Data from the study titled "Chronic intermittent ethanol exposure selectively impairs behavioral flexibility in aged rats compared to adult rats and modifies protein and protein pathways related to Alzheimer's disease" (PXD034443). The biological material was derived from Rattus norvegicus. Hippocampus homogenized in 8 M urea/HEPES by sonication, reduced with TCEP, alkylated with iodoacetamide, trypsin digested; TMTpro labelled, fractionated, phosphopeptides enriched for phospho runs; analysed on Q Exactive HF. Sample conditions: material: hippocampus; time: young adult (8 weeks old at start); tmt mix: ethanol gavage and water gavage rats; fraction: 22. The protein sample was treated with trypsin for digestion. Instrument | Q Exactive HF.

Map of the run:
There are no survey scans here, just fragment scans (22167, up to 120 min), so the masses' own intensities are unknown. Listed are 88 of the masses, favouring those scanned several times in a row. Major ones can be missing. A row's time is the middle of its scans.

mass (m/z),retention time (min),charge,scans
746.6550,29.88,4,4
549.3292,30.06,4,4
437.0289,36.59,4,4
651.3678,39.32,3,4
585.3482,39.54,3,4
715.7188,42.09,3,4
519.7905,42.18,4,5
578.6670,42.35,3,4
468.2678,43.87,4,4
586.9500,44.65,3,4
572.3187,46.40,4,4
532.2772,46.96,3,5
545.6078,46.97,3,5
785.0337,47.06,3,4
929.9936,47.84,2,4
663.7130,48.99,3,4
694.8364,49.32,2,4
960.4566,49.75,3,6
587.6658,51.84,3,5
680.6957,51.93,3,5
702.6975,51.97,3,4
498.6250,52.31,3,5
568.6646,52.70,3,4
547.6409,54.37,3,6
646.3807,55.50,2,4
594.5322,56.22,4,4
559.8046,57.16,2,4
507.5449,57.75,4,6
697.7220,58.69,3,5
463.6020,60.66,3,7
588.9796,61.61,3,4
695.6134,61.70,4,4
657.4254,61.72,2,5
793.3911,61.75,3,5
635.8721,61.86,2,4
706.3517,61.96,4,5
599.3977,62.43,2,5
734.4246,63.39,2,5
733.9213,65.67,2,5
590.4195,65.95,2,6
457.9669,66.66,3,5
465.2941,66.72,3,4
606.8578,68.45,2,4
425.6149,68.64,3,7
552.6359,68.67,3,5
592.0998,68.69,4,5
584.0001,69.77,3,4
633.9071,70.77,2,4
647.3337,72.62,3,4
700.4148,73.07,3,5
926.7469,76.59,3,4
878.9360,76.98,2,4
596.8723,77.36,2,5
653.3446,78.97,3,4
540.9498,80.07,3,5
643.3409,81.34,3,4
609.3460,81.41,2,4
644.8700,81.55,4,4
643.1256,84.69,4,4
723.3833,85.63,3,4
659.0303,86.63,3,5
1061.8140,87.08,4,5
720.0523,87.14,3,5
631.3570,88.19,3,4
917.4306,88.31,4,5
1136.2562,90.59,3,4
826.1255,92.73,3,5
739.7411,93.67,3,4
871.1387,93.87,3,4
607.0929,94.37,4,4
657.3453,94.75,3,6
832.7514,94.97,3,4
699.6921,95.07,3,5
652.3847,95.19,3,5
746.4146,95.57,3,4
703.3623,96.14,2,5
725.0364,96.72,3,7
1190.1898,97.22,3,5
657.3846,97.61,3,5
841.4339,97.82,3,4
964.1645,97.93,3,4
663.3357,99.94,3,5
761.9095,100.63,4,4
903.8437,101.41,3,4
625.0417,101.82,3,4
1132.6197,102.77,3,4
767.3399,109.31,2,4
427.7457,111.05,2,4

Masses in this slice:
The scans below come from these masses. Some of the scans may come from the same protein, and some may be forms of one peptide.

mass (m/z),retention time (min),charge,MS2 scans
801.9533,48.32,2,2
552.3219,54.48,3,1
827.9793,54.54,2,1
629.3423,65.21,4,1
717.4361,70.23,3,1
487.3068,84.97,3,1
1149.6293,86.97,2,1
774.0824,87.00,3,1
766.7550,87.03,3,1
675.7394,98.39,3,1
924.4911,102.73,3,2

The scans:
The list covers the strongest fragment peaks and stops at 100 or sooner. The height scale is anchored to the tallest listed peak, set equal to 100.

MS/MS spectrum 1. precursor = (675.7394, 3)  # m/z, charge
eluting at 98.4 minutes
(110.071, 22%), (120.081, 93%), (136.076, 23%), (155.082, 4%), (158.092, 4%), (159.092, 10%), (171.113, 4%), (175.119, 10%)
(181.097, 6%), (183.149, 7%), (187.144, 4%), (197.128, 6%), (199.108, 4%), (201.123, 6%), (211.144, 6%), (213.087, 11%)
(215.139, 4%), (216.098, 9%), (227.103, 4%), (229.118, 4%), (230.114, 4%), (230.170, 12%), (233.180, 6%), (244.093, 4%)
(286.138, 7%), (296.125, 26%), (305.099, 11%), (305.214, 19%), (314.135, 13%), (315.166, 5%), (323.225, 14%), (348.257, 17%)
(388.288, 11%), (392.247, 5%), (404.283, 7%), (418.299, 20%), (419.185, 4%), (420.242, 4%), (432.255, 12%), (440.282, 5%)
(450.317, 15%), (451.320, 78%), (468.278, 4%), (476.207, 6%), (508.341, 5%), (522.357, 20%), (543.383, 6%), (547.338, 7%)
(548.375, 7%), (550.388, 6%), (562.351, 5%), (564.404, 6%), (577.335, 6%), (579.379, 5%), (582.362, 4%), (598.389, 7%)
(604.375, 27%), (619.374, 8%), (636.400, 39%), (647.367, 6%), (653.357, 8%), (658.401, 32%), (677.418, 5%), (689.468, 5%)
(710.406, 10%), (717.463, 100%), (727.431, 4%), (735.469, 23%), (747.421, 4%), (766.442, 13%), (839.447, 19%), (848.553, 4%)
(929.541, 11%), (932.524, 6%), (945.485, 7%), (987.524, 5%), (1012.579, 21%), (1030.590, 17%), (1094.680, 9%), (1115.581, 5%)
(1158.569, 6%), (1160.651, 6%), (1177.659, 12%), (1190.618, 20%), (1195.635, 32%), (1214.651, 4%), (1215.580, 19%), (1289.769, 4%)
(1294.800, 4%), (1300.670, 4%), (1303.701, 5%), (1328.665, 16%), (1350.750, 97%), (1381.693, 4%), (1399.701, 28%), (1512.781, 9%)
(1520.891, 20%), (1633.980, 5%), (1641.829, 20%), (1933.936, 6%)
Ranked matches: {"(tmtpro)-LWLPDTFIVNAK(tmtpro)": "99%"}
What each peak is:
120.081,immonium F
159.092,immonium W
296.125,int(PDT-H2O)
305.214,whole tag
314.135,int(PDT)
418.299,b1
451.320,y1
522.357,y2
604.375,b2
619.374,y3-NH3
636.400,y3
689.468,a3
717.463,b3
735.469,y4
848.553,y5
929.541,b5
1012.579,b6-H2O
1030.590,b6
1177.659,b7

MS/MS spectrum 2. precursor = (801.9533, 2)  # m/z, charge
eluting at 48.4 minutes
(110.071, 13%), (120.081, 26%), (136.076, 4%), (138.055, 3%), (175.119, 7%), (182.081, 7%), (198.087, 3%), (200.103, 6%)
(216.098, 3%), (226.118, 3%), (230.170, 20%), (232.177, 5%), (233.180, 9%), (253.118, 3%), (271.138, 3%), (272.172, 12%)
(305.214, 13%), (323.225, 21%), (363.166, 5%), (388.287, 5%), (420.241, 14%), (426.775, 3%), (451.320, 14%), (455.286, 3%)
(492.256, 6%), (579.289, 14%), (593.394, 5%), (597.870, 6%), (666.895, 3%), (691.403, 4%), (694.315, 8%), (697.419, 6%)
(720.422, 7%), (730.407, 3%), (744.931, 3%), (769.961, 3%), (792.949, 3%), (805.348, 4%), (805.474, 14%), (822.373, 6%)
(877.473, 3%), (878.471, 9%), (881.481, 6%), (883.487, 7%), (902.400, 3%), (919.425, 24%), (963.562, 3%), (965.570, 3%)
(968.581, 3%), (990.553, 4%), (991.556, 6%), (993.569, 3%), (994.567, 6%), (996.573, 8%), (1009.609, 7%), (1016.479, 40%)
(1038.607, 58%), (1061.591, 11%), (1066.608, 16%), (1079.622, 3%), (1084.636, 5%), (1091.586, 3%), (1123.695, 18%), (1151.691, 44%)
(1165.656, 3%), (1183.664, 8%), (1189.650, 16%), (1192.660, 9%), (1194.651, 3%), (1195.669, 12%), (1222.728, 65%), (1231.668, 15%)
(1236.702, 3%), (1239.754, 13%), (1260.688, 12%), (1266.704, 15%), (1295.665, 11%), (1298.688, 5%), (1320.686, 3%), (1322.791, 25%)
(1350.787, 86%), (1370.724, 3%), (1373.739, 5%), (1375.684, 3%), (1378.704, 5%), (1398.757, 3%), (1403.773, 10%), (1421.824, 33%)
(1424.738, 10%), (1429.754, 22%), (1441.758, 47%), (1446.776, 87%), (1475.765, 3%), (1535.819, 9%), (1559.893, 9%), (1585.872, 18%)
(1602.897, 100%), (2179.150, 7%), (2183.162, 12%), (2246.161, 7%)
Ranked matches: {"(tmtpro)-DK(tmtpro)GEIAQAY": "98%"}
What each peak is:
136.076,immonium Y
182.081,y1
253.118,y2
271.138,int(AQA)
305.214,whole tag
363.166,y3-H2O
420.241,b1
666.895,b7-H2O^2
792.949,p-H2O^2
1038.607,b4
1123.695,a5
1151.691,b5
1165.656,y8-H2O
1183.664,y8
1222.728,b6
1322.791,a7
1350.787,b7
1421.824,b8
1602.897,p

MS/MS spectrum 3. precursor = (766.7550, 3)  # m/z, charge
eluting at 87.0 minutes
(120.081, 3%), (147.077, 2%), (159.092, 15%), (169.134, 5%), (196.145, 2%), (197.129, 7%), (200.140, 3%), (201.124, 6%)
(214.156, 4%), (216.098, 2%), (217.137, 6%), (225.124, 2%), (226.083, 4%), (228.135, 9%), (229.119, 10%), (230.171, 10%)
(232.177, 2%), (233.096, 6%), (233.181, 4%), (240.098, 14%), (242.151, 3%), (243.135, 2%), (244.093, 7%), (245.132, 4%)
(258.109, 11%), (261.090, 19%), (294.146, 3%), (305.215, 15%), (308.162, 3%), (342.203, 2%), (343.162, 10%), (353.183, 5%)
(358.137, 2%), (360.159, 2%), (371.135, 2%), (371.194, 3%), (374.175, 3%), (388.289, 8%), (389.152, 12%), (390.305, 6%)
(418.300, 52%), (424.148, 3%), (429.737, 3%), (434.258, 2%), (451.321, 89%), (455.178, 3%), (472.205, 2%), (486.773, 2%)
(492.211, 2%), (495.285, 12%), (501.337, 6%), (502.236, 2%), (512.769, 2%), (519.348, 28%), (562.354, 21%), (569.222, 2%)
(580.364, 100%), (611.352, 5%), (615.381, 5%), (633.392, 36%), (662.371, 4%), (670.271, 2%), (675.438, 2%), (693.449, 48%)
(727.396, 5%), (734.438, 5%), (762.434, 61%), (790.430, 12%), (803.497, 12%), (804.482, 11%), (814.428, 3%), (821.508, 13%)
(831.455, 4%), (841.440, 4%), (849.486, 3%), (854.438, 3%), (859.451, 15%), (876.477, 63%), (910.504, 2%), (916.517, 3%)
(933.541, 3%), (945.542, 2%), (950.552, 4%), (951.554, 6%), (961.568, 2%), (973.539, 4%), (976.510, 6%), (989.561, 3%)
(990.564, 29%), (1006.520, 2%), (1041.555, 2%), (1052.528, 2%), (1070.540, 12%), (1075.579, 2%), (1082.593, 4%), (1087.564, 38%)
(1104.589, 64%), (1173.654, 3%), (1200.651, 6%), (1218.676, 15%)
Ranked matches: {"(tmtpro)-LTNENLDLMEQLEK(tmtpro)": "99%"}
What each peak is:
200.140,int(NL-CO)
201.124,int(LD-CO)
214.156,int(QL-CO)
216.098,int(TN)
217.137,int(LM-CO)
225.124,int(LE-H2O)
226.083,int(NE-H2O)
228.135,int(NL)
229.119,int(LD)
233.096,int(ME-CO)
240.098,int(EQ-H2O)
242.151,int(QL)
243.135,int(LE)
244.093,int(NE)
245.132,int(LM)
258.109,int(EQ)
261.090,int(ME)
305.215,whole tag
342.203,int(LDL)
343.162,int(NLD)
353.183,int(EQL-H2O)
358.137,int(NEN)
360.159,int(DLM)
371.194,int(EQL)
374.175,int(LME)
389.152,int(MEQ)
390.305,a1
418.300,b1
451.321,y1
472.205,int(ENLD)
501.337,b2-H2O
502.236,int(LMEQ)
519.348,b2
562.354,y2-H2O
580.364,y2
615.381,b3-H2O
633.392,b3
675.438,y3-H2O
693.449,y3
734.438,a4
762.434,b4
803.497,y4-H2O
804.482,y4-NH3
821.508,y4
859.451,b5-NH3
876.477,b5
950.552,y5
961.568,a6
989.561,b6
1087.564,b7-NH3
1104.589,b7
1200.651,b8-NH3

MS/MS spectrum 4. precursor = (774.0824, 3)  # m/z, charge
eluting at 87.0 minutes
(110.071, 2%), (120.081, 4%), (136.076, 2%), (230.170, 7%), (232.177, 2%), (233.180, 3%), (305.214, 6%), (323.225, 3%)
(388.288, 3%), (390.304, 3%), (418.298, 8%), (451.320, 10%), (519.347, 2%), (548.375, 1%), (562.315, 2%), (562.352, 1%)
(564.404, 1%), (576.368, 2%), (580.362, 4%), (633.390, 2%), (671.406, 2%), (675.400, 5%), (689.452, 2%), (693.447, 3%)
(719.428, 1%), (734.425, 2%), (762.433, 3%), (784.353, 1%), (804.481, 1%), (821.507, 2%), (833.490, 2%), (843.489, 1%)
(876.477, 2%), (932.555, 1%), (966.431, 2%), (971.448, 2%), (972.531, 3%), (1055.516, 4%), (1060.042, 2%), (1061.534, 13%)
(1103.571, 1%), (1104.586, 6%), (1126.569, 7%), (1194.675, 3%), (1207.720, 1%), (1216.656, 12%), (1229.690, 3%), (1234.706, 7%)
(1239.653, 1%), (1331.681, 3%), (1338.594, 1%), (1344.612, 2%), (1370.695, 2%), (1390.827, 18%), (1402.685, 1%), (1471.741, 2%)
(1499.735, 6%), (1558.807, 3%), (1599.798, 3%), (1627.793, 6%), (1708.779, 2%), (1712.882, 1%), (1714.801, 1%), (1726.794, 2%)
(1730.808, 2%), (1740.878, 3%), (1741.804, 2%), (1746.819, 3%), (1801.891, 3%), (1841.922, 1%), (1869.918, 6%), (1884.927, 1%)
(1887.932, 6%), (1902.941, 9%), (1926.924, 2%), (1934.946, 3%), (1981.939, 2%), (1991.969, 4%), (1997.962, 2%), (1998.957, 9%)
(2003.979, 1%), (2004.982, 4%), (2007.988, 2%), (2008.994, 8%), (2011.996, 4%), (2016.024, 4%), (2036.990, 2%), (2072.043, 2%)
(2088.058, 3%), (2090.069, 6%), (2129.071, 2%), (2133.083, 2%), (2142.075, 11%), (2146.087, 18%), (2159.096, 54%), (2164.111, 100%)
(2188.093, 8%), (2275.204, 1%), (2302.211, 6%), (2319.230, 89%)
Against scan 3, the neutral mass is about 21.98 Da heavier. Shared peaks include that scan's b2, b3, b4, b5, y1, y2, y3 and y4. Shifted by that mass: scan 3's b7 to 1126.569.
Ranked matches: {"(tmtpro)-LTNENLDLMEQLEK(tmtpro) + a sodium ion in place of a proton (+21.982 Da) (site open)": "90%"}
What each peak is:
305.214,whole tag
390.304,a1
418.298,b1
451.320,y1
519.347,b2
562.352,y2-H2O
580.362,y2
633.390,b3
693.447,y3
762.433,b4
804.481,y4-NH3
821.507,y4
876.477,b5
972.531,b6-NH3
1126.569,b7
1194.675,y7
1239.653,b8
1331.681,y8
1370.695,b9
1471.741,a10
1499.735,b10
1558.807,y10
1599.798,a11
1627.793,b11
1712.882,a12
1740.878,b12
1801.891,y12
1841.922,a13
1869.918,b13
1884.927,y13-H2O
1902.941,y13

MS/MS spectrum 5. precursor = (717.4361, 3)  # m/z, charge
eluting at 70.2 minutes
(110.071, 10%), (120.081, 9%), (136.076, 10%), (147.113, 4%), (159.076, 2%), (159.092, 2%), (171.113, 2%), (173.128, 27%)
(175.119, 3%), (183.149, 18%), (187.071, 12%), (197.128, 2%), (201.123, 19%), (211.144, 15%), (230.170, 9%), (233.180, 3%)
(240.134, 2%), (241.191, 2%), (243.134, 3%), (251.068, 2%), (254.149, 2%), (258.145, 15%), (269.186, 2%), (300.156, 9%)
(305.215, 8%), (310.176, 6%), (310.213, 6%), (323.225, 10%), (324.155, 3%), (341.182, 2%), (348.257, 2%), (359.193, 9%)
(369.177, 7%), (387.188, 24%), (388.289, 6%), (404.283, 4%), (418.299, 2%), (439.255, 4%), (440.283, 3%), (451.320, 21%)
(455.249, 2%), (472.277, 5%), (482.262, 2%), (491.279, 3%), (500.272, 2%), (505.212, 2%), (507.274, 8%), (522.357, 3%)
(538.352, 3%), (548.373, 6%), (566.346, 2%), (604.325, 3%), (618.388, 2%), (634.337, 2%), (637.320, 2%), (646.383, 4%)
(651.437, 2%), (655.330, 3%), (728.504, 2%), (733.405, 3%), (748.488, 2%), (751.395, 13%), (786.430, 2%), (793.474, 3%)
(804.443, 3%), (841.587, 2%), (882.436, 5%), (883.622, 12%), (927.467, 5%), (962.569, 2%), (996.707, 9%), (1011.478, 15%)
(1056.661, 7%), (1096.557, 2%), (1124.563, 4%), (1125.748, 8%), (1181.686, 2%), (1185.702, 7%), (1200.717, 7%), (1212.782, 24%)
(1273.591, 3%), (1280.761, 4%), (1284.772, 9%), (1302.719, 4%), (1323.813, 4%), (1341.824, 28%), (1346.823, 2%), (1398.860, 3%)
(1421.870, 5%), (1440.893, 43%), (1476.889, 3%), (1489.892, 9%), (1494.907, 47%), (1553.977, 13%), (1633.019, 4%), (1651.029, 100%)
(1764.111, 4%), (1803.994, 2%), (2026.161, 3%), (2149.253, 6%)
Ranked matches: {"SLGEIPIVESEIK(tmtpro)K(tmtpro)": "99%"}
What each peak is:
159.076,int(GE-CO)
171.113,int(LG)
173.128,a2
183.149,int(IP-CO)
187.071,int(GE)
201.123,b2
211.144,int(IP)
240.134,b3-H2O
243.134,int(EI)
258.145,b3
300.156,int(LGE)
305.215,whole tag
310.213,int(PIV)
359.193,a4
369.177,b4-H2O
387.188,b4
439.255,int(PIVE)
451.320,y1
472.277,a5
482.262,b5-H2O
500.272,b5
655.330,int(PIVESE)
883.622,y2
996.707,y3
1125.748,y4
1212.782,y5
1323.813,y6-H2O
1341.824,y6
1440.893,y7
1553.977,y8
1633.019,y9-H2O
1651.029,y9
1764.111,y10

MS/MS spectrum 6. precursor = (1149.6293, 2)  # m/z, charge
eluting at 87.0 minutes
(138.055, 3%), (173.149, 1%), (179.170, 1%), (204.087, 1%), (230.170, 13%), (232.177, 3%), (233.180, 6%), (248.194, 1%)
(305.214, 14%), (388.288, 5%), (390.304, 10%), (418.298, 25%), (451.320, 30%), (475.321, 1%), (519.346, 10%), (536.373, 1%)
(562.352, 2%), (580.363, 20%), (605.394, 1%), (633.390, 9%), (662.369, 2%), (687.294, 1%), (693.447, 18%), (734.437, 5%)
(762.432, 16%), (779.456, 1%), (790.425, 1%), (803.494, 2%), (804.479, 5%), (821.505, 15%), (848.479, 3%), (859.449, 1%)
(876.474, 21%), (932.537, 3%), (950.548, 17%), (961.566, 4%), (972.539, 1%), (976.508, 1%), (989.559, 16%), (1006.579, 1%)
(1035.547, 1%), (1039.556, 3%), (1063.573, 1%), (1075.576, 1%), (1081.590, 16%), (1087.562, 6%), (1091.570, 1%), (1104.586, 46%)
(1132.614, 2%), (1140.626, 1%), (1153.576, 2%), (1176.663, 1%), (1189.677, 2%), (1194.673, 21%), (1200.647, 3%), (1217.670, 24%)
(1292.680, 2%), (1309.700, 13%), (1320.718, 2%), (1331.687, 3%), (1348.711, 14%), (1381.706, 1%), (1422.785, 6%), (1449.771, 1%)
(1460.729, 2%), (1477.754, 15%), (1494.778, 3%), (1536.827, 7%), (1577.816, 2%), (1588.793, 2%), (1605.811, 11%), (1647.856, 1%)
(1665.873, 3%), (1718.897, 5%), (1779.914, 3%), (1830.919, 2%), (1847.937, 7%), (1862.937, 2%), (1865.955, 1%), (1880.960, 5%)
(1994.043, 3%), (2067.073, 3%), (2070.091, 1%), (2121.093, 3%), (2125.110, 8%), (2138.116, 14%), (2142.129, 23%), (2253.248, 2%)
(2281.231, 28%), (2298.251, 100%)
Same neutral mass as scan 3, in a different charge state and at about the same time. The peaks in common include scan 3's b5, b6, b7, y1, y2, y3, y4 and y5.
Ranked matches: {"(tmtpro)-LTNENLDLMEQLEK(tmtpro)": "99%"}
What each peak is:
305.214,whole tag
390.304,a1
418.298,b1
451.320,y1
519.346,b2
562.352,y2-H2O
580.363,y2
605.394,a3
633.390,b3
693.447,y3
734.437,a4
762.432,b4
803.494,y4-H2O
804.479,y4-NH3
821.505,y4
848.479,a5
859.449,b5-NH3
876.474,b5
932.537,y5-H2O
950.548,y5
961.566,a6
972.539,b6-NH3
989.559,b6
1063.573,y6-H2O
1081.590,y6
1087.562,b7-NH3
1104.586,b7
1140.626,p-H2O^2
1176.663,y7-H2O
1189.677,a8
1194.673,y7
1200.647,b8-NH3
1217.670,b8
1292.680,y8-NH3
1309.700,y8
1320.718,a9
1331.687,b9-NH3
1348.711,b9
1422.785,y9
1460.729,b10-NH3
1477.754,b10
1536.827,y10
1577.816,a11
1588.793,b11-NH3
1605.811,b11
1647.856,y11-H2O
1665.873,y11
1718.897,b12
1779.914,y12
1830.919,b13-NH3
1847.937,b13
1862.937,y13-H2O
1880.960,y13
2298.251,p

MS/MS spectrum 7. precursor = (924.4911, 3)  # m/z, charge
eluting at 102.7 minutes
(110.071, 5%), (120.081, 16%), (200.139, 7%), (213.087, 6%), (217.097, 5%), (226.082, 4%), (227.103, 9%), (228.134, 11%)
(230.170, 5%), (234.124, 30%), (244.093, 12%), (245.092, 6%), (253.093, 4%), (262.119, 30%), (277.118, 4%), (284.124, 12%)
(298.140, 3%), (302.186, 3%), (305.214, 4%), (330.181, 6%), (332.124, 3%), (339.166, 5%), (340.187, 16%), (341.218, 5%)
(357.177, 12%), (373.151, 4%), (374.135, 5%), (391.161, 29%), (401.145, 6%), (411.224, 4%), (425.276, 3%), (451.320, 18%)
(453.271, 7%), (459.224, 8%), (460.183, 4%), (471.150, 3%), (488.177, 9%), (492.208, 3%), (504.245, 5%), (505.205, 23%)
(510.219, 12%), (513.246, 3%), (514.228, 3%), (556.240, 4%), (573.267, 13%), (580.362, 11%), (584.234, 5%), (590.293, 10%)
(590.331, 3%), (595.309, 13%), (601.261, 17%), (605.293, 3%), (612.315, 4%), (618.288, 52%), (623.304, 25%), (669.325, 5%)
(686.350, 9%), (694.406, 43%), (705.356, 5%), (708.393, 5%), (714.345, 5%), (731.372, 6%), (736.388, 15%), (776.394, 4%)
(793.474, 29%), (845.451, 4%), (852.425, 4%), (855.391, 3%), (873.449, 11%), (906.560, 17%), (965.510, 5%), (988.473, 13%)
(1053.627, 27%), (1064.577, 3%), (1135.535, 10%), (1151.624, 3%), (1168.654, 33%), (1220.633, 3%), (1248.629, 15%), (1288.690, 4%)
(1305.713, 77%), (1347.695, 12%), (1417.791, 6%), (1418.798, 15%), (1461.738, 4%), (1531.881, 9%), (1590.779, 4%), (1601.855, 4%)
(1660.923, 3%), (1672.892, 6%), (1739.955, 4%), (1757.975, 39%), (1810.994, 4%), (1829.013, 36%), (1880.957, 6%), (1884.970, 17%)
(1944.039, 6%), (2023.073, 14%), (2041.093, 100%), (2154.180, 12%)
Ranked matches: {"NFENLIPDAPELIHDFLVNEK(tmtpro)": "99%"}
What each peak is:
110.071,immonium H
120.081,immonium F
200.139,int(NL-CO)
213.087,int(PD)
226.082,int(EN-H2O)
227.103,int(PE)
228.134,int(NL)
234.124,a2
244.093,int(EN)
245.092,b2-NH3
253.093,int(HD)
262.119,b2
277.118,int(FE)
284.124,int(PDA)
298.140,int(APE)
305.214,whole tag
339.166,int(ENL-H2O)
340.187,int(PEL)
341.218,int(NLI)
357.177,int(ENL)
373.151,b3-H2O
374.135,b3-NH3
391.161,b3
411.224,int(APEL)
451.320,y1
453.271,int(PELI)
488.177,b4-NH3
504.245,int(FENL)
505.205,b4
510.219,int(PDAPE)
513.246,int(IHDF)
580.362,y2
590.293,a5
590.331,int(PELIH)
601.261,b5-NH3
618.288,b5
623.304,int(PDAPEL)
694.406,y3
705.356,int(PELIHD)
714.345,b6-NH3
731.372,b6
793.474,y4
906.560,y5
1053.627,y6
1151.624,y7-NH3
1168.654,y7
1288.690,y8-NH3
1305.713,y8
1418.798,y9
1531.881,y10
1660.923,y11
1739.955,y12-H2O
1757.975,y12
1810.994,y13-H2O
1829.013,y13
1944.039,y14
2023.073,y15-H2O
2041.093,y15
2154.180,y16

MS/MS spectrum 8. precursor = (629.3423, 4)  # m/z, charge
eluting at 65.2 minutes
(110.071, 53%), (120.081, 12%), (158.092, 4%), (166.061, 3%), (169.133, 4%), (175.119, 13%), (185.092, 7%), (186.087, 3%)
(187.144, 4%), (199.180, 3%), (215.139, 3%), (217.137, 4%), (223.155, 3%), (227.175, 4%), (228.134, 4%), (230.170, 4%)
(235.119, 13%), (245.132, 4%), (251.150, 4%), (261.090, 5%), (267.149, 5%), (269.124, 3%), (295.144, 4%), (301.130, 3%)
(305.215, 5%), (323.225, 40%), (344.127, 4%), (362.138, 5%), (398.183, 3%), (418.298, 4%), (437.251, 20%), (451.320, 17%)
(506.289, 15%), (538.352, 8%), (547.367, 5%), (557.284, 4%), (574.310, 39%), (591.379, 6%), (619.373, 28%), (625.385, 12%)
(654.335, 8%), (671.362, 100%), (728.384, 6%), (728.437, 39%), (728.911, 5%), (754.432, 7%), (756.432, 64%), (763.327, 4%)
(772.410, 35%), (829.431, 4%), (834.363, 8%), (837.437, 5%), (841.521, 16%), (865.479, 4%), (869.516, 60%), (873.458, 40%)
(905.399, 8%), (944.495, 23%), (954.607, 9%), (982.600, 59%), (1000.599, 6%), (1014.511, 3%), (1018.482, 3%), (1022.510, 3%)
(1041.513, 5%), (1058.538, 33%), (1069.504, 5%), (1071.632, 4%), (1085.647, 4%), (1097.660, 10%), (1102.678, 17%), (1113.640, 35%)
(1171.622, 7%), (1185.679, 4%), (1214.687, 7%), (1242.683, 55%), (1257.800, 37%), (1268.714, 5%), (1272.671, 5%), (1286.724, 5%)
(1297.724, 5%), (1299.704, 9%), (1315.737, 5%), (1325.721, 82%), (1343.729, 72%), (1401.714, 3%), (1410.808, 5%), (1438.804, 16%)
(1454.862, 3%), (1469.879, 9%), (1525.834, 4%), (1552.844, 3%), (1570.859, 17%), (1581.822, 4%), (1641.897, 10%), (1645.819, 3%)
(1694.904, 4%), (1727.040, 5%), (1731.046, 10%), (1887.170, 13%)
Ranked matches: {"(tmtpro)-NSLHLLMETLNATTPHYVR": "99%"}
What each peak is:
110.071,immonium H
158.092,y1-NH3
175.119,y1
186.087,int(NA)
187.144,int(TL-CO)
199.180,int(LL-CO)
215.139,int(TL)
217.137,int(LM-CO)
223.155,int(LH-CO)
227.175,int(LL)
228.134,int(LN)
235.119,int(PH)
245.132,int(LM)
251.150,int(LH)
261.090,int(ME)
301.130,int(HY)
305.215,whole tag
344.127,int(MET-H2O)
362.138,int(MET)
398.183,int(PHY)
437.251,y3
506.289,b2
557.284,y4-NH3
574.310,y4
591.379,a3
619.373,b3
654.335,y5-NH3
671.362,y5
728.437,a4
728.911,b10^2
756.432,b4
772.410,y6
841.521,a5
869.516,b5
873.458,y7
944.495,y8
954.607,a6
982.600,b6
1041.513,y9-NH3
1058.538,y9
1085.647,a7
1113.640,b7
1171.622,y10
1214.687,a8
1242.683,b8
1272.671,y11
1315.737,a9
1325.721,b9-H2O
1343.729,b9
1401.714,y12
1438.804,b10-H2O
1552.844,b11-H2O
1570.859,b11
1641.897,b12

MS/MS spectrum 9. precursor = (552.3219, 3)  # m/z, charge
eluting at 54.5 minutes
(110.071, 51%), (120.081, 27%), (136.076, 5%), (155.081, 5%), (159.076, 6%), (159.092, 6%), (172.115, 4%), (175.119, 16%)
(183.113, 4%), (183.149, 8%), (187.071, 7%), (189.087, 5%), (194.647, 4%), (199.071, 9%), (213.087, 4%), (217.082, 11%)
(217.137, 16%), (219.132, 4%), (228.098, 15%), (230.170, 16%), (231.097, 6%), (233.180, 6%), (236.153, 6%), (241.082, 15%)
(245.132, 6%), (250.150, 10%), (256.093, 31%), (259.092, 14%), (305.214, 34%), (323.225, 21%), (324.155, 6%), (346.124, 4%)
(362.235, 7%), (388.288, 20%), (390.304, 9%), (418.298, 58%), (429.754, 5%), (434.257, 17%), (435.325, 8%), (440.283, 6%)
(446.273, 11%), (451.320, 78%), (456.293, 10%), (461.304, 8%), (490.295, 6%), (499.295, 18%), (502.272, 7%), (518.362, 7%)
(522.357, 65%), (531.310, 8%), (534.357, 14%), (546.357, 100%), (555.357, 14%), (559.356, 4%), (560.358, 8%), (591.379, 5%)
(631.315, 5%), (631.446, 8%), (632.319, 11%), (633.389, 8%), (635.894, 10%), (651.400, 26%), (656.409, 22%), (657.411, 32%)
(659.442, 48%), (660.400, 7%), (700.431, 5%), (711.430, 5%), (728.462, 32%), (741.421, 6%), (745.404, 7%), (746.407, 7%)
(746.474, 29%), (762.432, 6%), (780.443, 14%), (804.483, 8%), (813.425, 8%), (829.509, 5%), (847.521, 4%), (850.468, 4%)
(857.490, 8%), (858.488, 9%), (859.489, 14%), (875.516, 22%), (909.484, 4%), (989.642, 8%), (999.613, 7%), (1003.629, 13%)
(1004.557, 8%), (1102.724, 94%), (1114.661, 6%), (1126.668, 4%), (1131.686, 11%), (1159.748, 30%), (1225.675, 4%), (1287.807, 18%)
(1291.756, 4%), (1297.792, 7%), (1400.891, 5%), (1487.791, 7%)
Ranked matches: {"(tmtpro)-LQLSEEEAK(tmtpro)": "99%"}
What each peak is:
305.214,whole tag
346.124,int(SEE)
390.304,a1
418.298,b1
451.320,y1
518.362,a2
522.357,y2
546.357,b2
631.446,a3
633.389,y3-H2O
651.400,y3
659.442,b3
728.462,b4-H2O
746.474,b4
762.432,y4-H2O
780.443,y4
847.521,a5
858.488,b5-NH3
875.516,b5
909.484,y5
1004.557,b6

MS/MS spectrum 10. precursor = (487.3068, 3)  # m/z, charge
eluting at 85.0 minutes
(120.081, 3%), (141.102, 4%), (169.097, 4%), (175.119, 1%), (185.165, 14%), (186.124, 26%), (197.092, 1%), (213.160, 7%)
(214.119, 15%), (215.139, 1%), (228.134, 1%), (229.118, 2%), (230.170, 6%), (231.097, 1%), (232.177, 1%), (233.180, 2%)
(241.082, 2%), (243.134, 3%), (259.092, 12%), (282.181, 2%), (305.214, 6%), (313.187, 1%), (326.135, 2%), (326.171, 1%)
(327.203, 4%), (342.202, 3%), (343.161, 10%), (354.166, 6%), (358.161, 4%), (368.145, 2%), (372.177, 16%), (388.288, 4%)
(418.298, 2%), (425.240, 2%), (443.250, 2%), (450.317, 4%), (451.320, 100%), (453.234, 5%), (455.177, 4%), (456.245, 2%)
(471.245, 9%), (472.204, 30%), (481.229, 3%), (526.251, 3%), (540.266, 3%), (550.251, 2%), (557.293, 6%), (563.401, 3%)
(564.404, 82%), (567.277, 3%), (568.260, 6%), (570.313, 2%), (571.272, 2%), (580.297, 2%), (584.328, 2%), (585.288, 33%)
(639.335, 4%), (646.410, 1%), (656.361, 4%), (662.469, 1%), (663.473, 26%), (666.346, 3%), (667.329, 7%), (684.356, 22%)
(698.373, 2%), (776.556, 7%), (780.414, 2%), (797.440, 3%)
Ranked matches: {"NVEELVIVLK(tmtpro)": "99%"}
What each peak is:
185.165,int(LV-CO)
186.124,a2
197.092,b2-NH3
213.160,int(LV)
214.119,b2
215.139,int(EL-CO)
229.118,int(VE)
231.097,int(EE-CO)
241.082,int(EE-H2O)
243.134,int(EL)
259.092,int(EE)
305.214,whole tag
326.135,b3-NH3
342.202,int(ELV)
343.161,b3
354.166,int(EEL-H2O)
358.161,int(VEE)
372.177,int(EEL)
451.320,y1
455.177,b4-NH3
471.245,int(VEEL)
472.204,b4
557.293,a5
564.404,y2
567.277,b5-H2O
568.260,b5-NH3
585.288,b5
656.361,a6
663.473,y3
666.346,b6-H2O
667.329,b6-NH3
684.356,b6
776.556,y4
780.414,b7-NH3
797.440,b7

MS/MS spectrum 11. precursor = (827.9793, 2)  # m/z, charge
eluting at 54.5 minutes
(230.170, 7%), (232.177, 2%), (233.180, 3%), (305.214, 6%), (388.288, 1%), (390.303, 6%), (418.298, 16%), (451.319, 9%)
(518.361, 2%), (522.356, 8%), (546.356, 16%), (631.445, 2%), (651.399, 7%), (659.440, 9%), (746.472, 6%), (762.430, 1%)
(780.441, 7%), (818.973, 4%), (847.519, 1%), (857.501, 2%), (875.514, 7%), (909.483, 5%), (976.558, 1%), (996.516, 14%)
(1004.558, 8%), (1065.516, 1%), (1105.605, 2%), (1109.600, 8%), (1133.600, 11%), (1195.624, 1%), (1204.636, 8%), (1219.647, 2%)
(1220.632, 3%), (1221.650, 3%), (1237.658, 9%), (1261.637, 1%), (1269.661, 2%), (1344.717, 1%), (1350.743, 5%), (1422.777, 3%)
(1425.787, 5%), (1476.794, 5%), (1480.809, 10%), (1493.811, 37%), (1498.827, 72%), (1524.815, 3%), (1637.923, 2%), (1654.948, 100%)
Same neutral mass as scan 9, in a different charge state and at about the same time. The peaks in common include scan 9's b4, b5, b6, y1, y2, y3, y4 and y5.
Ranked matches: {"(tmtpro)-LQLSEEEAK(tmtpro)": "99%"}
What each peak is:
305.214,whole tag
390.303,a1
418.298,b1
451.319,y1
518.361,a2
522.356,y2
546.356,b2
631.445,a3
651.399,y3
659.440,b3
746.472,b4
762.430,y4-H2O
780.441,y4
818.973,p-H2O^2
847.519,a5
857.501,b5-H2O
875.514,b5
909.483,y5
976.558,a6
996.516,y6
1004.558,b6
1105.605,a7
1109.600,y7
1133.600,b7
1204.636,b8
1219.647,y8-H2O
1220.632,y8-NH3
1237.658,y8
1654.948,p

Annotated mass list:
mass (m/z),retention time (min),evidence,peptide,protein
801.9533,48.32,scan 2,(tmtpro)-DK(tmtpro)GEIAQAY,Myo5a
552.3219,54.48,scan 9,(tmtpro)-LQLSEEEAK(tmtpro),Myo5a
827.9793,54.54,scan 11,(tmtpro)-LQLSEEEAK(tmtpro),Myo5a
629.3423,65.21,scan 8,(tmtpro)-NSLHLLMETLNATTPHYVR,Myo5a
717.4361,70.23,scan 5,SLGEIPIVESEIK(tmtpro)K(tmtpro),Copb1
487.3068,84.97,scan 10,NVEELVIVLK(tmtpro),Copb1
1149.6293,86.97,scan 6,(tmtpro)-LTNENLDLMEQLEK(tmtpro),Myo5a
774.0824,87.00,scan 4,(tmtpro)-LTNENLDLMEQLEK(tmtpro) with a sodium ion in place of a proton (+21.982 Da) (unlocalised),Myo5a
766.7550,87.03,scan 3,(tmtpro)-LTNENLDLMEQLEK(tmtpro),Myo5a
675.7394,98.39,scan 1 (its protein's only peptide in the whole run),(tmtpro)-LWLPDTFIVNAK(tmtpro),Gabrd (rests on one peptide)
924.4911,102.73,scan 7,NFENLIPDAPELIHDFLVNEK(tmtpro),Copb1

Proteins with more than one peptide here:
- Scans 2, 3, 4, 6, 8, 9 and 11: 4 peptides of Unconventional myosin-Va (Myo5a, Q9QYF3). These scans cover residues 641-659, 971-979, 1304-1312 and 1381-1394 of its 1828 residues.
- Scans 5, 7 and 10: 3 peptides of Coatomer subunit beta (Copb1, P23514). These scans cover residues 165-185, 352-361 and 482-495 of its 953 residues.